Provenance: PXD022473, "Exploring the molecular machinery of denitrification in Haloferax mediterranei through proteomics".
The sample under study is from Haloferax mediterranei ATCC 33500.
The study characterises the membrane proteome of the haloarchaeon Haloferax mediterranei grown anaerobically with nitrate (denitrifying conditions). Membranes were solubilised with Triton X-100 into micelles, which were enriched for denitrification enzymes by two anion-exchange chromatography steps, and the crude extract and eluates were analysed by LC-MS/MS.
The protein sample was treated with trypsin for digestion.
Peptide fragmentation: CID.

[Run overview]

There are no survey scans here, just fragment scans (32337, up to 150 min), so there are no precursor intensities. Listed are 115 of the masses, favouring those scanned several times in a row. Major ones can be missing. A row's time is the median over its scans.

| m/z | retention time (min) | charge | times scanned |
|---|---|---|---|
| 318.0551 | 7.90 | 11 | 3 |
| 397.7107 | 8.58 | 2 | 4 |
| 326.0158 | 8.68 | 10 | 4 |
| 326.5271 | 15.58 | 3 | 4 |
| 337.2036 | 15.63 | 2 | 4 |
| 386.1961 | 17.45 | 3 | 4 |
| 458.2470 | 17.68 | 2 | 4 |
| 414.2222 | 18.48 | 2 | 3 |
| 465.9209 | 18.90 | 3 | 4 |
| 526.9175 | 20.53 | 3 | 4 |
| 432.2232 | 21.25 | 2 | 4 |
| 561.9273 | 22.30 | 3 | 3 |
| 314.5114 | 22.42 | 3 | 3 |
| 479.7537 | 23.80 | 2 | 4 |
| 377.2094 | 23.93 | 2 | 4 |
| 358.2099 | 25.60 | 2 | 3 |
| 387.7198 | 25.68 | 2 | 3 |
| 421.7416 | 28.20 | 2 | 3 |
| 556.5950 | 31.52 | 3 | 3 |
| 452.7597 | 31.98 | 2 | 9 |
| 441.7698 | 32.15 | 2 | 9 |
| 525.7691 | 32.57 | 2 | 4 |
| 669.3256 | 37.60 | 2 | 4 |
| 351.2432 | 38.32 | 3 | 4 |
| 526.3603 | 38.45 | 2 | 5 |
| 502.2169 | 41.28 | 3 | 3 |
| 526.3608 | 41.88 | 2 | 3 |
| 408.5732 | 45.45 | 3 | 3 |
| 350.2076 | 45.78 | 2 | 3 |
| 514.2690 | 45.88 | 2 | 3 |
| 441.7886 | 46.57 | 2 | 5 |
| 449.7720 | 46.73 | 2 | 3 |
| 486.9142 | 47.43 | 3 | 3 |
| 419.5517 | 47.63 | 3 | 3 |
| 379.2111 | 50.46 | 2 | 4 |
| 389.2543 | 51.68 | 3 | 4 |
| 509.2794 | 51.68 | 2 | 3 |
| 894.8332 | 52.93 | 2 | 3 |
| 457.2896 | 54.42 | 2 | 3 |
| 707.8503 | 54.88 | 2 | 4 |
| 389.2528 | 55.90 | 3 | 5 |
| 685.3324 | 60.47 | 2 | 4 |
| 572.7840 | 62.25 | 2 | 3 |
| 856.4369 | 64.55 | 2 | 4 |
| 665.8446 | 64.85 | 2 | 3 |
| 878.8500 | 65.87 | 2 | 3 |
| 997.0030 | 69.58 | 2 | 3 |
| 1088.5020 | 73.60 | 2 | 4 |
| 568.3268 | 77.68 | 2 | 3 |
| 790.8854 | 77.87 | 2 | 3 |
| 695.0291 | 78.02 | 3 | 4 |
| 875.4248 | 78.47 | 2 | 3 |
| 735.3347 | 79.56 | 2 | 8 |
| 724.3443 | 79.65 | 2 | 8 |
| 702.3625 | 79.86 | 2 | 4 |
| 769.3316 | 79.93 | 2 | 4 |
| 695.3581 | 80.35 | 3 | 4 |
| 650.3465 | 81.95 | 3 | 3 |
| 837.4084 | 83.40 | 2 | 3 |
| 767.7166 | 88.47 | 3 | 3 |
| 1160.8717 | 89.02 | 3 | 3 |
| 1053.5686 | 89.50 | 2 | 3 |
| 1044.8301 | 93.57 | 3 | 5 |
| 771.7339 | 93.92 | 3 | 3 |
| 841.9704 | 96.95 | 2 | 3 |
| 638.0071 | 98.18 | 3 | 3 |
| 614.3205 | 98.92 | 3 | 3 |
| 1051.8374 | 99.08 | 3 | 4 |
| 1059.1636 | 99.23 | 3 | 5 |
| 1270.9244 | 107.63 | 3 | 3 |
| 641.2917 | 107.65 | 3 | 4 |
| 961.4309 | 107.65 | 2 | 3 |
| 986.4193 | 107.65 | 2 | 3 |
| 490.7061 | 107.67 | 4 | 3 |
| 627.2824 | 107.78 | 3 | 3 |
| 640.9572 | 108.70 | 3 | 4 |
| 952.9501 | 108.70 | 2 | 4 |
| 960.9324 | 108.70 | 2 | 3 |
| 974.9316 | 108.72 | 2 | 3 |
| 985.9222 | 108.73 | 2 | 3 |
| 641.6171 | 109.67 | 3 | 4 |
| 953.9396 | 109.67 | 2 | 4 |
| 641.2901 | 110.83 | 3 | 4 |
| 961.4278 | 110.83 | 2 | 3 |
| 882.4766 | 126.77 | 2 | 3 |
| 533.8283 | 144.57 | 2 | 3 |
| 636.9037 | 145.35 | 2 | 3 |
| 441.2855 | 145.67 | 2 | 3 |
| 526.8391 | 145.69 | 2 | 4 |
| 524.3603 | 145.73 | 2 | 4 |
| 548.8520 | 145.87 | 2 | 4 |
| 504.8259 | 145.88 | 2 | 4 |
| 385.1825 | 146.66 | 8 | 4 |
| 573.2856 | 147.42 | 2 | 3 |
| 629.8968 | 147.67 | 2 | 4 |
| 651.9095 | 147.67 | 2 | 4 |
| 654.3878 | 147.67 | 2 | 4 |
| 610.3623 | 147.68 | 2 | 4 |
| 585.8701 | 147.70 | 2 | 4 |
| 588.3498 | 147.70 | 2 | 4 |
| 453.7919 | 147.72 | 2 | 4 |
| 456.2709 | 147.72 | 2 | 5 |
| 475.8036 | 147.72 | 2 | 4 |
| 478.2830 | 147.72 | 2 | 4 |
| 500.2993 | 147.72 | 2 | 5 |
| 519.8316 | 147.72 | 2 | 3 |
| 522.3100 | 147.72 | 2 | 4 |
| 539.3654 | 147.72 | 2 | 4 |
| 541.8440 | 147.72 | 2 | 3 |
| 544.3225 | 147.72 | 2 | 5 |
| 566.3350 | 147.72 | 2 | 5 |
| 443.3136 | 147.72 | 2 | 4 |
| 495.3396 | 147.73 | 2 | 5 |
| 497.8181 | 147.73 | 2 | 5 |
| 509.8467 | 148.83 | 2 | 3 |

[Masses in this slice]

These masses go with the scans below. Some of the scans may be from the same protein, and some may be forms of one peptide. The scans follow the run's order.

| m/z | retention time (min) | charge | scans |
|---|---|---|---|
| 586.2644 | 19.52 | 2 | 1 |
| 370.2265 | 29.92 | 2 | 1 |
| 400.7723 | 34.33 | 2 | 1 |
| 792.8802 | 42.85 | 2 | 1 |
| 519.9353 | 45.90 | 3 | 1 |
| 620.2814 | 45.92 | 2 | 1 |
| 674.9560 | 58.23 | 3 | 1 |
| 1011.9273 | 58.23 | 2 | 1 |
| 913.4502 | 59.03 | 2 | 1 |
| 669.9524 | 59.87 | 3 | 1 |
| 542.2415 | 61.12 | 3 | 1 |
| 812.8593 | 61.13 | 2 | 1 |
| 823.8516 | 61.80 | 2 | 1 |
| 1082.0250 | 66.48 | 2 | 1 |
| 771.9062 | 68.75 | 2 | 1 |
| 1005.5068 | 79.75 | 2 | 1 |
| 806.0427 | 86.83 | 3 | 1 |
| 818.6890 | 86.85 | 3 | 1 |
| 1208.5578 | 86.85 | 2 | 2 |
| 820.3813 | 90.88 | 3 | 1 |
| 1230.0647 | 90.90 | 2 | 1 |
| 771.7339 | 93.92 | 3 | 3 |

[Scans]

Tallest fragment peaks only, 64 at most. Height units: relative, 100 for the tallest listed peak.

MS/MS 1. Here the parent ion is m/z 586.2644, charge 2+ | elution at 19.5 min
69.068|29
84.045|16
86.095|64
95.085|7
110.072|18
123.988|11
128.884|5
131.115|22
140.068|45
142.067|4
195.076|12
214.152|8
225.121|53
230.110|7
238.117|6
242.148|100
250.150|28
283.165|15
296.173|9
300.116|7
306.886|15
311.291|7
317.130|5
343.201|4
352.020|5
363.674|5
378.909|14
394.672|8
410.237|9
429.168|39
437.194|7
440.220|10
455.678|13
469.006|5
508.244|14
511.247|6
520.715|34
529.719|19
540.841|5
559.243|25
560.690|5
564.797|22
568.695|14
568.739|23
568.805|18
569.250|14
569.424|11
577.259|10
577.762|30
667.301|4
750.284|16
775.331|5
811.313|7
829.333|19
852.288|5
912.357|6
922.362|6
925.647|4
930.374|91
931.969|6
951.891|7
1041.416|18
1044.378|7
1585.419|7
Fragment matches: 429.168 y4; 829.333 y8; 930.374 y9; 529.719 y10^2; 242.148 b2; 343.201 b3; 811.313 y8-H2O; 912.357 y9-H2O; 1041.416 y10-NH3; 520.715 y10-H2O^2; 225.121 b2-NH3; 440.220 b4-H2O; 511.247 b5-H2O; 214.152 a2; 577.259 precursor-H2O^2; 577.762 precursor-NH3^2; 230.110 QT internal; 84.045 Imm-Q-NH3; 86.095 Imm-L/I; 110.072 Imm-H
Peptide call: IQTDADVHGDT
P(correct): 70%
Competing matches: none of these - 30%
Source protein: Uncharacterized protein (HFX_5226, I3R9Z8), if the peptide is right

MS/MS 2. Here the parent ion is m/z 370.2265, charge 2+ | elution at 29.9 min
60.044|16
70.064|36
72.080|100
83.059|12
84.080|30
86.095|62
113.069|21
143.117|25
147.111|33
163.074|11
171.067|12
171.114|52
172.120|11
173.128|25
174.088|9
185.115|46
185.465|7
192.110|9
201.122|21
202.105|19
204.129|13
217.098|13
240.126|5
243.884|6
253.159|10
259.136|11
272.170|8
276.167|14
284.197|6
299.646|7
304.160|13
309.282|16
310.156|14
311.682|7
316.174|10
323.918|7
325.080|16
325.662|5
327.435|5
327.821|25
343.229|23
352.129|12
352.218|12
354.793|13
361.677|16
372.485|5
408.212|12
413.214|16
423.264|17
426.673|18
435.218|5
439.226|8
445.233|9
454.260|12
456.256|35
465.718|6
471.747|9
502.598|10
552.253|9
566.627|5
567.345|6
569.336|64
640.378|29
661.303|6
Fragment matches: 272.170 y2; 456.256 y4; 569.336 y5; 640.378 y6; 171.114 b2; 284.197 b3; 439.226 y4-NH3; 276.167 y5-H2O^2; 311.682 y6-H2O^2; 143.117 a2; 60.044 Imm-S; 70.064 Imm-P; 72.080 Imm-V; 86.095 Imm-L/I
Peptide call: VALSPPR
P(correct): 35%
Competing matches: none of these - 65%
Source protein: Actinobacteria/chloroflexi VLRF1 release factor domain-containing protein (HFX_2662, I3R7Y0), if the peptide is right

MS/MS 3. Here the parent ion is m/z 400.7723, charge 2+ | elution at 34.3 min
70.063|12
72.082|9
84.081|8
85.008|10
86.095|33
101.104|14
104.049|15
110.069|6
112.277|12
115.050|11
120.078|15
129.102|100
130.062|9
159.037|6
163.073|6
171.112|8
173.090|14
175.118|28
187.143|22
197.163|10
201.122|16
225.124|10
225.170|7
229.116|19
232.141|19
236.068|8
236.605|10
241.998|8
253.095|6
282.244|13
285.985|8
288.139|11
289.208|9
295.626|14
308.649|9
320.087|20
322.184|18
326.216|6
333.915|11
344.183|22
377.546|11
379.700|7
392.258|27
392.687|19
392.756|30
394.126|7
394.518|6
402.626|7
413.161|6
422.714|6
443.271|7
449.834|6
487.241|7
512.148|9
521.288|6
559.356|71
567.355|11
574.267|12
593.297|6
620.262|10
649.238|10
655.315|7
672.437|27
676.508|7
Fragment matches: 175.118 y1; 232.141 y2; 559.356 y5; 672.437 y6; 392.258 precursor-NH3^2; 84.081 Imm-K-NH3; 86.095 Imm-L/I
Peptide call: KITLIGR
P(correct): 98%
Source protein: Dodecin (ddeA, I3R815)

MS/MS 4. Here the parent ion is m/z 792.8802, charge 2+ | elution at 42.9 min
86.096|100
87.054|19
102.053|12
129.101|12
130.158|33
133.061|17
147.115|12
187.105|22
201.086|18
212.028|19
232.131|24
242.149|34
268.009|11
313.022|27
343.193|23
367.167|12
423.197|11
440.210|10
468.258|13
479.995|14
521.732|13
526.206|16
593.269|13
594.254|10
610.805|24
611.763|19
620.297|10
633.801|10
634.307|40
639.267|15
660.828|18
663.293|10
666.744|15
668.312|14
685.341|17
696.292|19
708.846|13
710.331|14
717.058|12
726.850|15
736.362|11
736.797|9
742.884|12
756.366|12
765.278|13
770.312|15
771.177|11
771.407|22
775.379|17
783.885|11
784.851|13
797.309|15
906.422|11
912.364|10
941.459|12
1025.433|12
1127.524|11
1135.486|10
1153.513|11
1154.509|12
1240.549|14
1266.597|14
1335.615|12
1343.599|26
Fragment matches: 133.061 y1; 232.131 y2; 941.459 y9; 1127.524 y11; 1343.599 y13; 242.149 b2; 343.193 b3; 1153.513 b11; 1266.597 b12; 633.801 b12^2; 726.850 b14^2; 663.293 y13-H2O^2; 440.210 b4-H2O; 1135.486 b11-H2O; 1335.615 b13-H2O; 668.312 b13-H2O^2; 783.885 precursor-H2O^2; 423.197 ADVH internal; 86.096 Imm-L/I; 87.054 Imm-N; 1154.509 b11 iso1
Peptide call: IQTDADVHGDTISVN
P(correct): 99%
Source protein: Uncharacterized protein (HFX_5226, I3R9Z8)

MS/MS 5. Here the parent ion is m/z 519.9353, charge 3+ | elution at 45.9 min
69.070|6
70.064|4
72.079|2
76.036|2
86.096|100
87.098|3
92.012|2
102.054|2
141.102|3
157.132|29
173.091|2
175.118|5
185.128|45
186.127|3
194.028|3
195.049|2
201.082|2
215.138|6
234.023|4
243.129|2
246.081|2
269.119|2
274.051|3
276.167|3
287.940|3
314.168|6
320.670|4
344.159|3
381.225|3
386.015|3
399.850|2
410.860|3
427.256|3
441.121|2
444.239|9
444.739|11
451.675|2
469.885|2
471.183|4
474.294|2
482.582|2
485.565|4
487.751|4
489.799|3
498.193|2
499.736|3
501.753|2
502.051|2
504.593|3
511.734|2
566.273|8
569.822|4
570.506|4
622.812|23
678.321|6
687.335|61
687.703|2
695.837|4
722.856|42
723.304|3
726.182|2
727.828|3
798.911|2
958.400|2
Fragment matches: 175.118 y1; 444.239 y8^2; 501.753 y9^2; 566.273 y10^2; 622.812 y11^2; 687.335 y12^2; 722.856 y13^2; 185.128 b2; 314.168 b3; 427.256 b4; 157.132 a2; 86.096 Imm-L/I; 102.054 Imm-E; 87.098 Imm-L/I iso1
Peptide call: IAELEDERDALAGR
P(correct): 99%
Source protein: Actinobacteria/chloroflexi VLRF1 release factor domain-containing protein (HFX_2662, I3R7Y0)

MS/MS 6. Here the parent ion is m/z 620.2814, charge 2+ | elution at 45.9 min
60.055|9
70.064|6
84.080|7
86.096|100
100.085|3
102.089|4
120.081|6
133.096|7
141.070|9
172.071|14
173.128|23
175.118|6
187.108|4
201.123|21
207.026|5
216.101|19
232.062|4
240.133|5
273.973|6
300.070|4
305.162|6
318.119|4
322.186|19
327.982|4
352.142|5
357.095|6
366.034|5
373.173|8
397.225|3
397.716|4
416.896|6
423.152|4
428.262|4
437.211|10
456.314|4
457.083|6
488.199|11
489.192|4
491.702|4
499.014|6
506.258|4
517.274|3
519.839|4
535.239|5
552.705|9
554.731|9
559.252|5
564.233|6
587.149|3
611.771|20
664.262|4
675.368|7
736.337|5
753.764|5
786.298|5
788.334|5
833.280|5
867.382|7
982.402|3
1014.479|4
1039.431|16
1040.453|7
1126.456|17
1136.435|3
Fragment matches: 175.118 y1; 322.186 y2; 437.211 y3; 867.382 y7; 982.402 y8; 491.702 y8^2; 1039.431 y9; 1126.456 y10; 201.123 b2; 373.173 b4; 488.199 b5; 305.162 y2-NH3; 554.731 y10-H2O^2; 240.133 b3-H2O; 173.128 a2; 611.771 precursor-NH3^2; 86.096 Imm-L/I; 120.081 Imm-F
Peptide call: LSGDDDSLDFR
P(correct): 99%
Source protein: Actinobacteria/chloroflexi VLRF1 release factor domain-containing protein (HFX_2662, I3R7Y0)

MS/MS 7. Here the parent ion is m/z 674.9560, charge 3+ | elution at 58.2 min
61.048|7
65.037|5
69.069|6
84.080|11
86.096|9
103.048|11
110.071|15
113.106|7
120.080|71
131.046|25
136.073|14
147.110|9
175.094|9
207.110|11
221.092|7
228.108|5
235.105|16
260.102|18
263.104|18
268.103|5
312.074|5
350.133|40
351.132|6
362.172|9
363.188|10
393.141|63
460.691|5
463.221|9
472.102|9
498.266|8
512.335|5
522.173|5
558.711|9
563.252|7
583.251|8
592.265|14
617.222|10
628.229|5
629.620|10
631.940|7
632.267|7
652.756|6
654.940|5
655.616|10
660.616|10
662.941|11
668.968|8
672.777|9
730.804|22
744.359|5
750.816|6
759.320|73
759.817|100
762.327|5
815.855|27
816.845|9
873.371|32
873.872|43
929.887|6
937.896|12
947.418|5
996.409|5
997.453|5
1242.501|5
Fragment matches: 147.110 y1; 363.188 y3; 744.359 y6; 730.804 y12^2; 759.320 y13^2; 815.855 y14^2; 873.371 y15^2; 131.046 b1; 393.141 b3; 563.252 b5; 583.251 y10-NH3^2; 750.816 y13-NH3^2; 937.896 y16-H2O^2; 260.102 b2-H2O; 929.887 b16-H2O^2; 103.048 a1; 221.092 GY internal; 235.105 FD-CO internal; 263.104 FD internal; 84.080 Imm-K-NH3; 86.096 Imm-L/I; 110.071 Imm-H; 120.080 Imm-F; 136.073 Imm-Y; 759.817 y13^2 iso1; 873.872 y15^2 iso1
Peptide call: [+43.0058]-SFDIGYDGEDHHIMSEK
P(correct): 90%
Source protein: Uncharacterized protein (HFX_5226, I3R9Z8)

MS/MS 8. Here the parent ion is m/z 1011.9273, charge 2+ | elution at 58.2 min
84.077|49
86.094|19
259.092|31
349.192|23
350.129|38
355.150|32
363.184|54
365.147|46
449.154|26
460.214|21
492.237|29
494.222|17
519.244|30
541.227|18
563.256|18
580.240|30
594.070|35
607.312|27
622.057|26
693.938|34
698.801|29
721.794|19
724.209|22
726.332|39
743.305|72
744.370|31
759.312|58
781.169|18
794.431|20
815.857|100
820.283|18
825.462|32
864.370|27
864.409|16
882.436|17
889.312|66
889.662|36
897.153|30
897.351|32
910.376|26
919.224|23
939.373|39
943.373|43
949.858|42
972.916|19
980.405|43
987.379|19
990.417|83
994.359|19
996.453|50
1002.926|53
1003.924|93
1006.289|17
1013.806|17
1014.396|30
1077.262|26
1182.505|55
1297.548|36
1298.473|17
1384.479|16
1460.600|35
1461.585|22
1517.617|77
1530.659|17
Same neutral mass as scan 7, in a different charge state and at about the same time. The peaks in common include scan 7's b5, y3, y6, y13^2 and y14^2.
Fragment matches: 363.184 y3; 494.222 y4; 607.312 y5; 744.370 y6; 996.453 y8; 1182.505 y10; 1297.548 y11; 1460.600 y12; 1517.617 y13; 759.312 y13^2; 815.857 y14^2; 563.256 b5; 864.409 y7-NH3; 721.794 y12-H2O^2; 864.370 y15-H2O^2; 365.147 a3; 1002.926 precursor-H2O^2; 519.244 HHIM internal; 86.094 Imm-L/I
Peptide call: [+43.0058]-SFDIGYDGEDHHIMSEK
P(correct): 60%
Competing matches: none of these - 40%
Source protein: Uncharacterized protein (HFX_5226, I3R9Z8), if the peptide is right

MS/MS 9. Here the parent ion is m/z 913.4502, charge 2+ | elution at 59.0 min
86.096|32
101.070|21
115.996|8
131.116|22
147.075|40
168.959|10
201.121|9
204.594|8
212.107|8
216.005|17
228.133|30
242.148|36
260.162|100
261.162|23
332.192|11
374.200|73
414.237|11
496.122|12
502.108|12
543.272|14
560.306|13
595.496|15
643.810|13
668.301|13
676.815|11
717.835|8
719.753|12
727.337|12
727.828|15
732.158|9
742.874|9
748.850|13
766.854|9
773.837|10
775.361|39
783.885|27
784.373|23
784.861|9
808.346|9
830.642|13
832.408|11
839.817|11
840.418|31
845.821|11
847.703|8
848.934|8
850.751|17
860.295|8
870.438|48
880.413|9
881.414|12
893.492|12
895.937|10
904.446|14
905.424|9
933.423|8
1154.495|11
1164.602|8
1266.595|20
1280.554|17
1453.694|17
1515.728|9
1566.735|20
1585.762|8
Compared with scan 4, the neutral mass is about 241.14 Da heavier. The peaks in common include that scan's b2 and b12. Shifted by that mass: that scan's y1 to 374.200 (y3 here).
Fragment matches: 147.075 y1; 260.162 y2; 374.200 y3; 560.306 y5; 242.148 b2; 880.413 b8; 1266.595 b12; 1566.735 b15; 783.885 b15^2; 840.418 b16^2; 543.272 y5-NH3; 1164.602 y11-H2O; 784.373 y15-NH3^2; 668.301 b13-H2O^2; 717.835 b14-H2O^2; 775.361 b15-NH3^2; 904.446 precursor-H2O^2; 201.121 IS internal; 228.133 NL internal; 414.237 ISVN internal; 86.096 Imm-L/I; 101.070 Imm-Q
Peptide call: IQTDADVHGDTISVNLQ
P(correct): 65%
Competing matches: none of these - 35%
Source protein: Uncharacterized protein (HFX_5226, I3R9Z8), if the peptide is right

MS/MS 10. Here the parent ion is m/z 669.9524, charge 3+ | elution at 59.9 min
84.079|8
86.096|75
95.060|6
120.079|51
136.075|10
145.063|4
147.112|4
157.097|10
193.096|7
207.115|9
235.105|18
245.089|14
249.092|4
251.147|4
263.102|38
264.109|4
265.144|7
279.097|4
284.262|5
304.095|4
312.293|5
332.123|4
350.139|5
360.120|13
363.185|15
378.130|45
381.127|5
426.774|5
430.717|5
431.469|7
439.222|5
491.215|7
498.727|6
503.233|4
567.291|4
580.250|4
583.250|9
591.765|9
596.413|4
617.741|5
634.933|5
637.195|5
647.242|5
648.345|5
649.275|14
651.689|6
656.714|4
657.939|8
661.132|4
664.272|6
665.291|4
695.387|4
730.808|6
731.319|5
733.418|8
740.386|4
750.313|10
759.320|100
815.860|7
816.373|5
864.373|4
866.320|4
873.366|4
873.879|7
Against scan 7, this peptide measures about 15.01 Da lighter. Recurring here: that scan's y1, y3, y12^2, y13^2, y14^2 and y15^2. Moved by the same mass: that scan's b3 to 378.130.
Fragment matches: 147.112 y1; 363.185 y3; 498.727 y8^2; 591.765 y10^2; 649.275 y11^2; 730.808 y12^2; 759.320 y13^2; 815.860 y14^2; 873.366 y15^2; 263.102 b2; 378.130 b3; 491.215 b4; 583.250 y10-NH3^2; 750.313 y13-H2O^2; 864.373 y15-H2O^2; 245.089 b2-H2O; 360.120 b3-H2O; 235.105 a2; 350.139 a3; 664.272 precursor-NH3^3; 279.097 YD internal; 503.233 DHHI internal; 84.079 Imm-K-NH3; 86.096 Imm-L/I; 120.079 Imm-F; 136.075 Imm-Y
Peptide call: [+27.9949]-SFDIGYDGEDHHIMSEK
P(correct): 60%
Competing matches: S[+27.9949]FDIGYDGEDHHIMSEK - 25%
Source protein: Uncharacterized protein (HFX_5226, I3R9Z8)

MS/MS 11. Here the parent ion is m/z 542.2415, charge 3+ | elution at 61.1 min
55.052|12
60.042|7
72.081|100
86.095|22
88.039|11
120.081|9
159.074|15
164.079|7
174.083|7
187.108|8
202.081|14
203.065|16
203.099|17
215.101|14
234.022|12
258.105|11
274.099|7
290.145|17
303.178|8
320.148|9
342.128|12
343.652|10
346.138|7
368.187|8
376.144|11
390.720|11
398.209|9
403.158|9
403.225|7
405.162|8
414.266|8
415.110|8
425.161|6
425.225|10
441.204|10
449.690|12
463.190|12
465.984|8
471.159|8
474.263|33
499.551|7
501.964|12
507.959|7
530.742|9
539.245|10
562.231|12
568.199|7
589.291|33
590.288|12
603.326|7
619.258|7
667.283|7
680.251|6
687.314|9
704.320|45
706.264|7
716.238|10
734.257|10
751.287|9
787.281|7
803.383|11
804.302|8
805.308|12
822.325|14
Fragment matches: 290.145 y2; 403.225 y3; 474.263 y4; 589.291 y5; 704.320 y6; 803.383 y7; 530.742 y10^2; 202.081 b2; 680.251 b6; 751.287 b7; 822.325 b8; 734.257 b7-NH3; 804.302 b8-H2O; 805.308 b8-NH3; 187.108 VD-CO internal; 215.101 VD internal; 258.105 DAA internal; 72.081 Imm-V; 86.095 Imm-L/I; 88.039 Imm-D; 120.081 Imm-F
Peptide call: SNESFDAAVDDAIDR
P(correct): 99%
Source protein: Dodecin (ddeA, I3R815)

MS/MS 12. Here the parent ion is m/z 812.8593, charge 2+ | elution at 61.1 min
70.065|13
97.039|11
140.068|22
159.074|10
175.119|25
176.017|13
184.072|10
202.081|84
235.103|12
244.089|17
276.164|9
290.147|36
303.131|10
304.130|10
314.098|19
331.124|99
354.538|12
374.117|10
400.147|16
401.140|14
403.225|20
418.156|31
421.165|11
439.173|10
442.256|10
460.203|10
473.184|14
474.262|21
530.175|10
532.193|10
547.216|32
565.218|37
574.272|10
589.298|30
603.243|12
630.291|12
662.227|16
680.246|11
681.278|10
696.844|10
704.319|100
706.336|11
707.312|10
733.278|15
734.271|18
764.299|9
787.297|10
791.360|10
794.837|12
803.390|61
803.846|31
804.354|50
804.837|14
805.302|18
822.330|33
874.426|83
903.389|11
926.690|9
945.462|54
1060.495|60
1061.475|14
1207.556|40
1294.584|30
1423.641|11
Same neutral mass as scan 11, at another charge and at about the same time. The peaks in common include scan 11's b6, b8, y2, y3, y4, y5, y6 and y7.
Fragment matches: 175.119 y1; 290.147 y2; 403.225 y3; 474.262 y4; 589.298 y5; 704.319 y6; 803.390 y7; 874.426 y8; 945.462 y9; 1060.495 y10; 1207.556 y11; 1294.584 y12; 1423.641 y13; 202.081 b2; 331.124 b3; 418.156 b4; 565.218 b5; 680.246 b6; 822.330 b8; 184.072 b2-H2O; 314.098 b3-NH3; 400.147 b4-H2O; 547.216 b5-H2O; 733.278 b7-H2O; 734.271 b7-NH3; 805.302 b8-NH3; 903.389 b9-H2O; 303.131 a3; 803.846 precursor-H2O^2; 804.354 precursor-NH3^2
Peptide call: SNESFDAAVDDAIDR
P(correct): 99%
Source protein: Dodecin (ddeA, I3R815)

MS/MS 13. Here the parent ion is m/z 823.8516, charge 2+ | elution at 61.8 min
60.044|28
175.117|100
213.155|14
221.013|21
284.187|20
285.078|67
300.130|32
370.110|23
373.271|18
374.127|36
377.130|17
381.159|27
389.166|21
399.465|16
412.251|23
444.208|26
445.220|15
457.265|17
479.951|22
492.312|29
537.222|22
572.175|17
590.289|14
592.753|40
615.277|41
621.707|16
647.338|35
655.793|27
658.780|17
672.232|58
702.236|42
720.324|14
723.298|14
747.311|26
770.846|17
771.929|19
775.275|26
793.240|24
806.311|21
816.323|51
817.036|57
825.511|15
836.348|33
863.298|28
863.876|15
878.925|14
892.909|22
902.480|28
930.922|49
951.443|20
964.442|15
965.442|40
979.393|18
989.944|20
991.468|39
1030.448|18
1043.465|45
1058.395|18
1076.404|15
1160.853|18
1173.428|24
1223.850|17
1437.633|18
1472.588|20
Fragment matches: nothing assigned
Peptide call: unassigned

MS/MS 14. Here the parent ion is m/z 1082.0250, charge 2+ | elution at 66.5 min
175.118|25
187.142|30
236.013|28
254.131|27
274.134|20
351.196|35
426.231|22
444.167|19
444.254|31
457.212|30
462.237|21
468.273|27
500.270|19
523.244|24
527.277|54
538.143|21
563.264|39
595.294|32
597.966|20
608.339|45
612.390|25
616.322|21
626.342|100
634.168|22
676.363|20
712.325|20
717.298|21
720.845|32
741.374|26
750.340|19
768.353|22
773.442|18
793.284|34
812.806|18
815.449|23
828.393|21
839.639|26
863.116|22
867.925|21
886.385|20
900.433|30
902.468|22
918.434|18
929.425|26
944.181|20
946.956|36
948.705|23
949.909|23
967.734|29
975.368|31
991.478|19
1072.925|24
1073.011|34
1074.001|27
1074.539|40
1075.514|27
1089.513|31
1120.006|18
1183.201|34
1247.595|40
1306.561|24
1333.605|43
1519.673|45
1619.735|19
Fragment matches: 175.118 y1; 462.237 y4; 676.363 y6; 1074.539 y10; 595.294 y11^2; 1333.605 y13; 1519.673 y15; 444.254 b5; 1089.513 b12; 426.231 b5-H2O; 527.277 b6-H2O; 626.342 b7-H2O; 741.374 b8-H2O; 1073.011 precursor-H2O^2
Peptide call: SALTATVDASGDPETALTEASR
P(correct): 90%
Source protein: Actinobacteria/chloroflexi VLRF1 release factor domain-containing protein (HFX_2662, I3R7Y0)

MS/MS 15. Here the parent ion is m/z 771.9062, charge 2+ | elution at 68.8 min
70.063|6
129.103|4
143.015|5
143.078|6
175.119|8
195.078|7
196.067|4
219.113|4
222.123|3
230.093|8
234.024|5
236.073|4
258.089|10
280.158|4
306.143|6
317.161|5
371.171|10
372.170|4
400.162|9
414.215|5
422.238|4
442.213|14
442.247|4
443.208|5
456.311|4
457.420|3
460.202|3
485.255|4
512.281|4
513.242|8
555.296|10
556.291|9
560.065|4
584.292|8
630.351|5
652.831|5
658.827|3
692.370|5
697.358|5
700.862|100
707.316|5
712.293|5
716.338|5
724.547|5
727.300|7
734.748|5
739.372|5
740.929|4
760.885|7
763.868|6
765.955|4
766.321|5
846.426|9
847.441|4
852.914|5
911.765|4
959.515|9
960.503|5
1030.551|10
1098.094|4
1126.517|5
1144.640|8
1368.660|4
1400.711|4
Fragment matches: 175.119 y1; 630.351 y6; 846.426 y8; 959.515 y9; 1030.551 y10; 1400.711 y13; 700.862 y13^2; 143.078 b2; 400.162 b4; 513.242 b5; 584.292 b6; 697.358 b7; 1368.660 b14; 222.123 b3-H2O; 372.170 a4; 485.255 a5; 556.291 a6; 230.093 PC[+57.0215]-CO internal; 258.089 PC[+57.0215] internal; 371.171 PC[+57.0215]I internal; 442.213 APC[+57.0215]I internal; 555.296 PC[+57.0215]IAL internal; 70.063 Imm-P
Peptide call: AAPC[+57.0215]IALTDDAGLVR
P(correct): 90%
Source protein: Actinobacteria/chloroflexi VLRF1 release factor domain-containing protein (HFX_2662, I3R7Y0)

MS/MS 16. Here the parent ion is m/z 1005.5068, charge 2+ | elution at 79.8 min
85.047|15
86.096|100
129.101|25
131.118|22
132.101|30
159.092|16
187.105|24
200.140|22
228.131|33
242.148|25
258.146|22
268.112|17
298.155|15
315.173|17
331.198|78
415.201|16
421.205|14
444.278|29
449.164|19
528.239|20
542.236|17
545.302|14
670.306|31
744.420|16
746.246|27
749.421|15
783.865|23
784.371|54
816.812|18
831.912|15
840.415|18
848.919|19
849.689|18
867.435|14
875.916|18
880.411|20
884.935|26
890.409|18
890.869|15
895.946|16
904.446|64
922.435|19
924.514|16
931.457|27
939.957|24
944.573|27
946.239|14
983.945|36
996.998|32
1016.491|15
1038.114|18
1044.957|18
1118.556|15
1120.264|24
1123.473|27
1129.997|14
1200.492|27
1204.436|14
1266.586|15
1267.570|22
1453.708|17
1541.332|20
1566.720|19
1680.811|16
Fragment matches: 132.101 y1; 331.198 y3; 444.278 y4; 744.420 y7; 884.935 y17^2; 242.148 b2; 880.411 b8; 1266.586 b12; 1566.720 b15; 783.865 b15^2; 840.415 b16^2; 904.446 b17^2; 939.957 b18^2; 996.998 precursor-NH3^2; 86.096 Imm-L/I
Peptide call: IQTDADVHGDTISVNLQAL
P(correct): 60%
Competing matches: none of these - 40%
Source protein: Uncharacterized protein (HFX_5226, I3R9Z8), if the peptide is right

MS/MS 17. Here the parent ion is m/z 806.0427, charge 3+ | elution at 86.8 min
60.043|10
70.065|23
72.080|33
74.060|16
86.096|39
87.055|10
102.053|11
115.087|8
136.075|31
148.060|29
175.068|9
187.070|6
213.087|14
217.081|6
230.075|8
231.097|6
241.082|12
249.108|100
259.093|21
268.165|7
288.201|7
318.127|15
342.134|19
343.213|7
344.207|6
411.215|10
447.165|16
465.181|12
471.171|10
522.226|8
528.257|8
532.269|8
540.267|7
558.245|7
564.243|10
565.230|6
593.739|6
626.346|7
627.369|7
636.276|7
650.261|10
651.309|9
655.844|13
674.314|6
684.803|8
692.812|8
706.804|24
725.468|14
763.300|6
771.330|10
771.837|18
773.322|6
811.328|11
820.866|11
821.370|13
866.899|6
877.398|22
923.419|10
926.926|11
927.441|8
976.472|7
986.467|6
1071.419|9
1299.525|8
Fragment matches: 148.060 y1; 249.108 y2; 465.181 y4; 564.243 y5; 187.070 b2; 811.328 b8; 1071.419 b10; 1299.525 b13; 650.261 b13^2; 706.804 b14^2; 771.330 b15^2; 820.866 b16^2; 877.398 b17^2; 926.926 b18^2; 976.472 b19^2; 231.097 y2-H2O; 447.165 y4-H2O; 213.087 DP internal; 217.081 SE internal; 318.127 SET internal; 60.043 Imm-S; 70.065 Imm-P; 72.080 Imm-V; 74.060 Imm-T; 86.096 Imm-L/I; 87.055 Imm-N; 102.053 Imm-E; 136.075 Imm-Y; 771.837 b15^2 iso1; 821.370 b16^2 iso1
Peptide call: DASGHIDDPYGGNIEVLVVSETE
P(correct): 99%
Source protein: Uncharacterized protein (HFX_5226, I3R9Z8)

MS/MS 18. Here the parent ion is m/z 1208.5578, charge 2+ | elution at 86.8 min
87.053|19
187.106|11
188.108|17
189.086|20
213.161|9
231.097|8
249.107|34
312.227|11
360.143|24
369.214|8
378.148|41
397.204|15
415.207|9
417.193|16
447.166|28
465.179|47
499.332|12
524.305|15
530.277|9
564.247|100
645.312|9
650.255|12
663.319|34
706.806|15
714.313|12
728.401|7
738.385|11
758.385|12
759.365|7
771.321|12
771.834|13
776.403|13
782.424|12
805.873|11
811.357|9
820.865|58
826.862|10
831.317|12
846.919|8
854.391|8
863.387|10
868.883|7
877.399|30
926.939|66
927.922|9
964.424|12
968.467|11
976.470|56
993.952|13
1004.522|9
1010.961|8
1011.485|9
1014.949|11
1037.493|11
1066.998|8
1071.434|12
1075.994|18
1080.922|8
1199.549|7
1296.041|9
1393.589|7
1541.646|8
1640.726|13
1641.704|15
Same neutral mass as scan 17, in a different charge state and at about the same time. The peaks in common include that scan's b15^2, b16^2, b17^2, b18^2, b19^2, y2, y4 and y5.
Fragment matches: 249.107 y2; 378.148 y3; 465.179 y4; 564.247 y5; 663.319 y6; 776.403 y7; 1004.522 y9; 1071.434 b10; 650.255 b13^2; 706.806 b14^2; 1541.646 b15; 771.321 b15^2; 1640.726 b16; 820.865 b16^2; 877.399 b17^2; 926.939 b18^2; 976.470 b19^2; 231.097 y2-H2O; 360.143 y3-H2O; 447.166 y4-H2O; 645.312 y6-H2O; 758.385 y7-H2O; 868.883 b17-NH3^2; 1011.485 b20-NH3^2; 1075.994 b21-NH3^2; 1199.549 precursor-H2O^2; 187.106 VS internal; 213.161 VL internal; 312.227 VLV internal
Peptide call: DASGHIDDPYGGNIEVLVVSETE
P(correct): 90%
Source protein: Uncharacterized protein (HFX_5226, I3R9Z8)

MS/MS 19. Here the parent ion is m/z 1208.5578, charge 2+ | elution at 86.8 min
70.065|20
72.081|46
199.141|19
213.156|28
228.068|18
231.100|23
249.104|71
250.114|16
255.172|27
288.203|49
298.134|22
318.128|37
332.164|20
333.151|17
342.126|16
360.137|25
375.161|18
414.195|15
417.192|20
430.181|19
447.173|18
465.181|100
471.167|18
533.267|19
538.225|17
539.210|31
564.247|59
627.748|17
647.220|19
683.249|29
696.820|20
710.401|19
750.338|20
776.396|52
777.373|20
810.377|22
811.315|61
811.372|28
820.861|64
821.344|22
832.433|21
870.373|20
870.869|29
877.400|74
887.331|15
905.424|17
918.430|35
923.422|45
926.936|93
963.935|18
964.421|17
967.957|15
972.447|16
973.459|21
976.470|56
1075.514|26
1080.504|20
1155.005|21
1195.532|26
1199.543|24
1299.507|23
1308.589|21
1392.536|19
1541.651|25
The same precursor as scan 18 and at about the same time. Recurring here: that scan's b16^2, b17^2, b18^2, b19^2, y2, y4, y5 and y7.
Fragment matches: 249.104 y2; 465.181 y4; 564.247 y5; 776.396 y7; 811.315 b8; 1299.507 b13; 1541.651 b15; 820.861 b16^2; 877.400 b17^2; 926.936 b18^2; 976.470 b19^2; 231.100 y2-H2O; 360.137 y3-H2O; 447.173 y4-H2O; 918.430 b18-NH3^2; 967.957 b19-NH3^2; 1075.514 b21-H2O^2; 1199.543 precursor-H2O^2; 199.141 VV internal; 318.128 SET internal; 375.161 PYGG internal; 414.195 GNIE internal; 417.192 VSET internal; 70.065 Imm-P; 72.081 Imm-V
Peptide call: DASGHIDDPYGGNIEVLVVSETE
P(correct): 90%
Source protein: Uncharacterized protein (HFX_5226, I3R9Z8)

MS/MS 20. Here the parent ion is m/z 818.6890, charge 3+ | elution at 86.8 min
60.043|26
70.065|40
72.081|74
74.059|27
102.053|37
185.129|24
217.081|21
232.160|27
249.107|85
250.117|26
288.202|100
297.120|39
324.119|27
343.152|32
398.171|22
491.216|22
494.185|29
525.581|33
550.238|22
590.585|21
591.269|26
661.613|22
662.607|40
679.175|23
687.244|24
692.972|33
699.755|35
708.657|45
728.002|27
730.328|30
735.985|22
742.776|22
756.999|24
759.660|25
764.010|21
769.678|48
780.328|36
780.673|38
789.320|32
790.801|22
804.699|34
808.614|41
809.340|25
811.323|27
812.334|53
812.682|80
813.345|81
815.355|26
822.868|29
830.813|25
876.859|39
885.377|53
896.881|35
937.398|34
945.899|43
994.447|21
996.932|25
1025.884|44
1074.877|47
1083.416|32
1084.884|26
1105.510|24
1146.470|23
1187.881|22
Fragment matches: 249.107 y2; 811.323 b8; 945.899 b18^2; 937.398 b18-NH3^2; 812.682 precursor-H2O^3; 70.065 Imm-P; 72.081 Imm-V; 74.059 Imm-T
Peptide call: DASGHIDDPYGGNIEVLVVSETE with a calcium ion in place of two protons (+37.947 Da) (unlocalised)
P(correct): 40%
Competing matches: none of these - 60%
Source protein: Uncharacterized protein (HFX_5226, I3R9Z8), if the peptide is right

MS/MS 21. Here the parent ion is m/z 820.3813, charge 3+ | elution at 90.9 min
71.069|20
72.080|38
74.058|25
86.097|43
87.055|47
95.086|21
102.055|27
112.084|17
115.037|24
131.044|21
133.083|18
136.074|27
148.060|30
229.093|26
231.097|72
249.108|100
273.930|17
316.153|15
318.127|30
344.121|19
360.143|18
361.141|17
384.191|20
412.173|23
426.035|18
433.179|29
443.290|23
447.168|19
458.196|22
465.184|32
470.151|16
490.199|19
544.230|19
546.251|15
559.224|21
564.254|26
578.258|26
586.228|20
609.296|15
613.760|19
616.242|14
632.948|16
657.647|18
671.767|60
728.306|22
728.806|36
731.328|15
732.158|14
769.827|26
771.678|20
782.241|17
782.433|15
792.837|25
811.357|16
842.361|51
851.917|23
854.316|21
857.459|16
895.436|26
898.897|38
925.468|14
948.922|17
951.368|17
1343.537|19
Fragment matches: nothing assigned
Peptide call: no peptide assigned

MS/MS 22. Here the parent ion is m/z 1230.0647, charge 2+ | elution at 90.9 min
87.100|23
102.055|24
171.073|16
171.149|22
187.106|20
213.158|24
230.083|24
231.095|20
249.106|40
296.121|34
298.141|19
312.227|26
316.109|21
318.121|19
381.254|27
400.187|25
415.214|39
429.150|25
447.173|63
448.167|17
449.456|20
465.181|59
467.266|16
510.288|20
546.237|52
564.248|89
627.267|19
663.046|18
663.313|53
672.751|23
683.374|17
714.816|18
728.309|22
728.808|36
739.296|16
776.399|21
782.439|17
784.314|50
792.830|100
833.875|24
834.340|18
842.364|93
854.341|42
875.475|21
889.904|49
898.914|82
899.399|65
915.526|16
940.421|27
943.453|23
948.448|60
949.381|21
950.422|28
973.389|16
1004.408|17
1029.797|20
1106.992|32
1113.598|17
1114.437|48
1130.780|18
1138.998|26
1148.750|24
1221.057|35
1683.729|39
Fragment matches: nothing assigned
Peptide call: unknown

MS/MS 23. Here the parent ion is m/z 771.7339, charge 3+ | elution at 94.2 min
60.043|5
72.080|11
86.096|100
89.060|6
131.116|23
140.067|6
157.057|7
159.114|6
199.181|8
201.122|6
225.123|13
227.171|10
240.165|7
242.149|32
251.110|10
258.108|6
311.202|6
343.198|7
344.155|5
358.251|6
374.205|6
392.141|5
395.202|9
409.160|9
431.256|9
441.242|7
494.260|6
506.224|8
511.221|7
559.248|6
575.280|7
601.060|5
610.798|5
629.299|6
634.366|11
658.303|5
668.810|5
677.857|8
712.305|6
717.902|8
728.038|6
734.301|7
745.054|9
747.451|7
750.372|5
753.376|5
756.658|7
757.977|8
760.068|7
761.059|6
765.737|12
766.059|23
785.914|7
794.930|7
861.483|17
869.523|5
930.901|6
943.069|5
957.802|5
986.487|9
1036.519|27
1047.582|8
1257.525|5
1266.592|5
Against scan 4, this peptide measures about 728.43 Da heavier. Shared peaks include that scan's b2, b3 and b12. Moved by the same mass: scan 4's y1 to 861.483 (y7 here).
Fragment matches: 634.366 y5; 747.451 y6; 861.483 y7; 431.256 y7^2; 1047.582 y9; 785.914 y14^2; 1036.519 y19^2; 242.149 b2; 343.198 b3; 1266.592 b12; 225.123 b2-NH3; 668.810 b13-NH3^2; 765.737 precursor-H2O^3; 766.059 precursor-NH3^3; 201.122 IS internal; 72.080 Imm-V; 86.096 Imm-L/I
Peptide call: IQTDADVHGDTISVNLQALFR
P(correct): 90%
Source protein: Uncharacterized protein (HFX_5226, I3R9Z8)

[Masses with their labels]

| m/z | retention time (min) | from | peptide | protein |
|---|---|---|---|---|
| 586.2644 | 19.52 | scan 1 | IQTDADVHGDT (uncertain) | Uncharacterized protein (I3R9Z8), if the peptide is right |
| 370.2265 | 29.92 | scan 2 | VALSPPR (only a guess) | Actinobacteria/chloroflexi VLRF1 release factor domain-containing protein (I3R7Y0), if the peptide is right |
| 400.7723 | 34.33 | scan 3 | KITLIGR | ddeA |
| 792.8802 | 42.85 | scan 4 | IQTDADVHGDTISVN | Uncharacterized protein (I3R9Z8) |
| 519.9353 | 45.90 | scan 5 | IAELEDERDALAGR | Actinobacteria/chloroflexi VLRF1 release factor domain-containing protein (I3R7Y0) |
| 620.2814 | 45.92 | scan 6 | LSGDDDSLDFR | Actinobacteria/chloroflexi VLRF1 release factor domain-containing protein (I3R7Y0) |
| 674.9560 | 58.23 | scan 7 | [+43.0058]-SFDIGYDGEDHHIMSEK | Uncharacterized protein (I3R9Z8) |
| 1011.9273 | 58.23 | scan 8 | [+43.0058]-SFDIGYDGEDHHIMSEK (uncertain) | Uncharacterized protein (I3R9Z8), if the peptide is right |
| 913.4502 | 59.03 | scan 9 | IQTDADVHGDTISVNLQ (uncertain) | Uncharacterized protein (I3R9Z8), if the peptide is right |
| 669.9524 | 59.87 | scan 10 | [+27.9949]-SFDIGYDGEDHHIMSEK (site uncertain) | Uncharacterized protein (I3R9Z8) |
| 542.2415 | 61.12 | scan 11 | SNESFDAAVDDAIDR | ddeA |
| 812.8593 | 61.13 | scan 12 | SNESFDAAVDDAIDR | ddeA |
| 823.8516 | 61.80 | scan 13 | unknown | - |
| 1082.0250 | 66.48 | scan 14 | SALTATVDASGDPETALTEASR | Actinobacteria/chloroflexi VLRF1 release factor domain-containing protein (I3R7Y0) |
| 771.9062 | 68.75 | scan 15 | AAPC[+57.0215]IALTDDAGLVR | Actinobacteria/chloroflexi VLRF1 release factor domain-containing protein (I3R7Y0) |
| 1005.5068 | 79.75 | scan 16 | IQTDADVHGDTISVNLQAL (uncertain) | Uncharacterized protein (I3R9Z8), if the peptide is right |
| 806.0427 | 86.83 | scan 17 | DASGHIDDPYGGNIEVLVVSETE | Uncharacterized protein (I3R9Z8) |
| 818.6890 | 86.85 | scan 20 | DASGHIDDPYGGNIEVLVVSETE with a calcium ion in place of two protons (+37.947 Da); the site is not settled (only a guess) | Uncharacterized protein (I3R9Z8), if the peptide is right |
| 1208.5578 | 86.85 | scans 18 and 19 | DASGHIDDPYGGNIEVLVVSETE | Uncharacterized protein (I3R9Z8) |
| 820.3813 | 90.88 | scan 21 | unknown | - |
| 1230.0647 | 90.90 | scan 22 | unknown | - |
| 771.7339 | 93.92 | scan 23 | IQTDADVHGDTISVNLQALFR | Uncharacterized protein (I3R9Z8) |

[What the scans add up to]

- Scans 3, 11 and 12: 2 peptides of Dodecin (ddeA, I3R815). These scans cover residues 5-26 of its 68 residues.
- Scans 4, 7, 10, 17, 18, 19 and 23: 4 peptides of Uncharacterized protein (HFX_5226, I3R9Z8). These scans cover residues 41-101 of its 101 residues. Scans 1, 8, 9, 16 and 20 may belong here too.
- Scans 5, 6, 14 and 15: 4 peptides of Actinobacteria/chloroflexi VLRF1 release factor domain-containing protein (HFX_2662, I3R7Y0). These scans cover residues 15-28, 67-77, 133-147 and 277-298 of its 308 residues. Scan 2 may belong here too.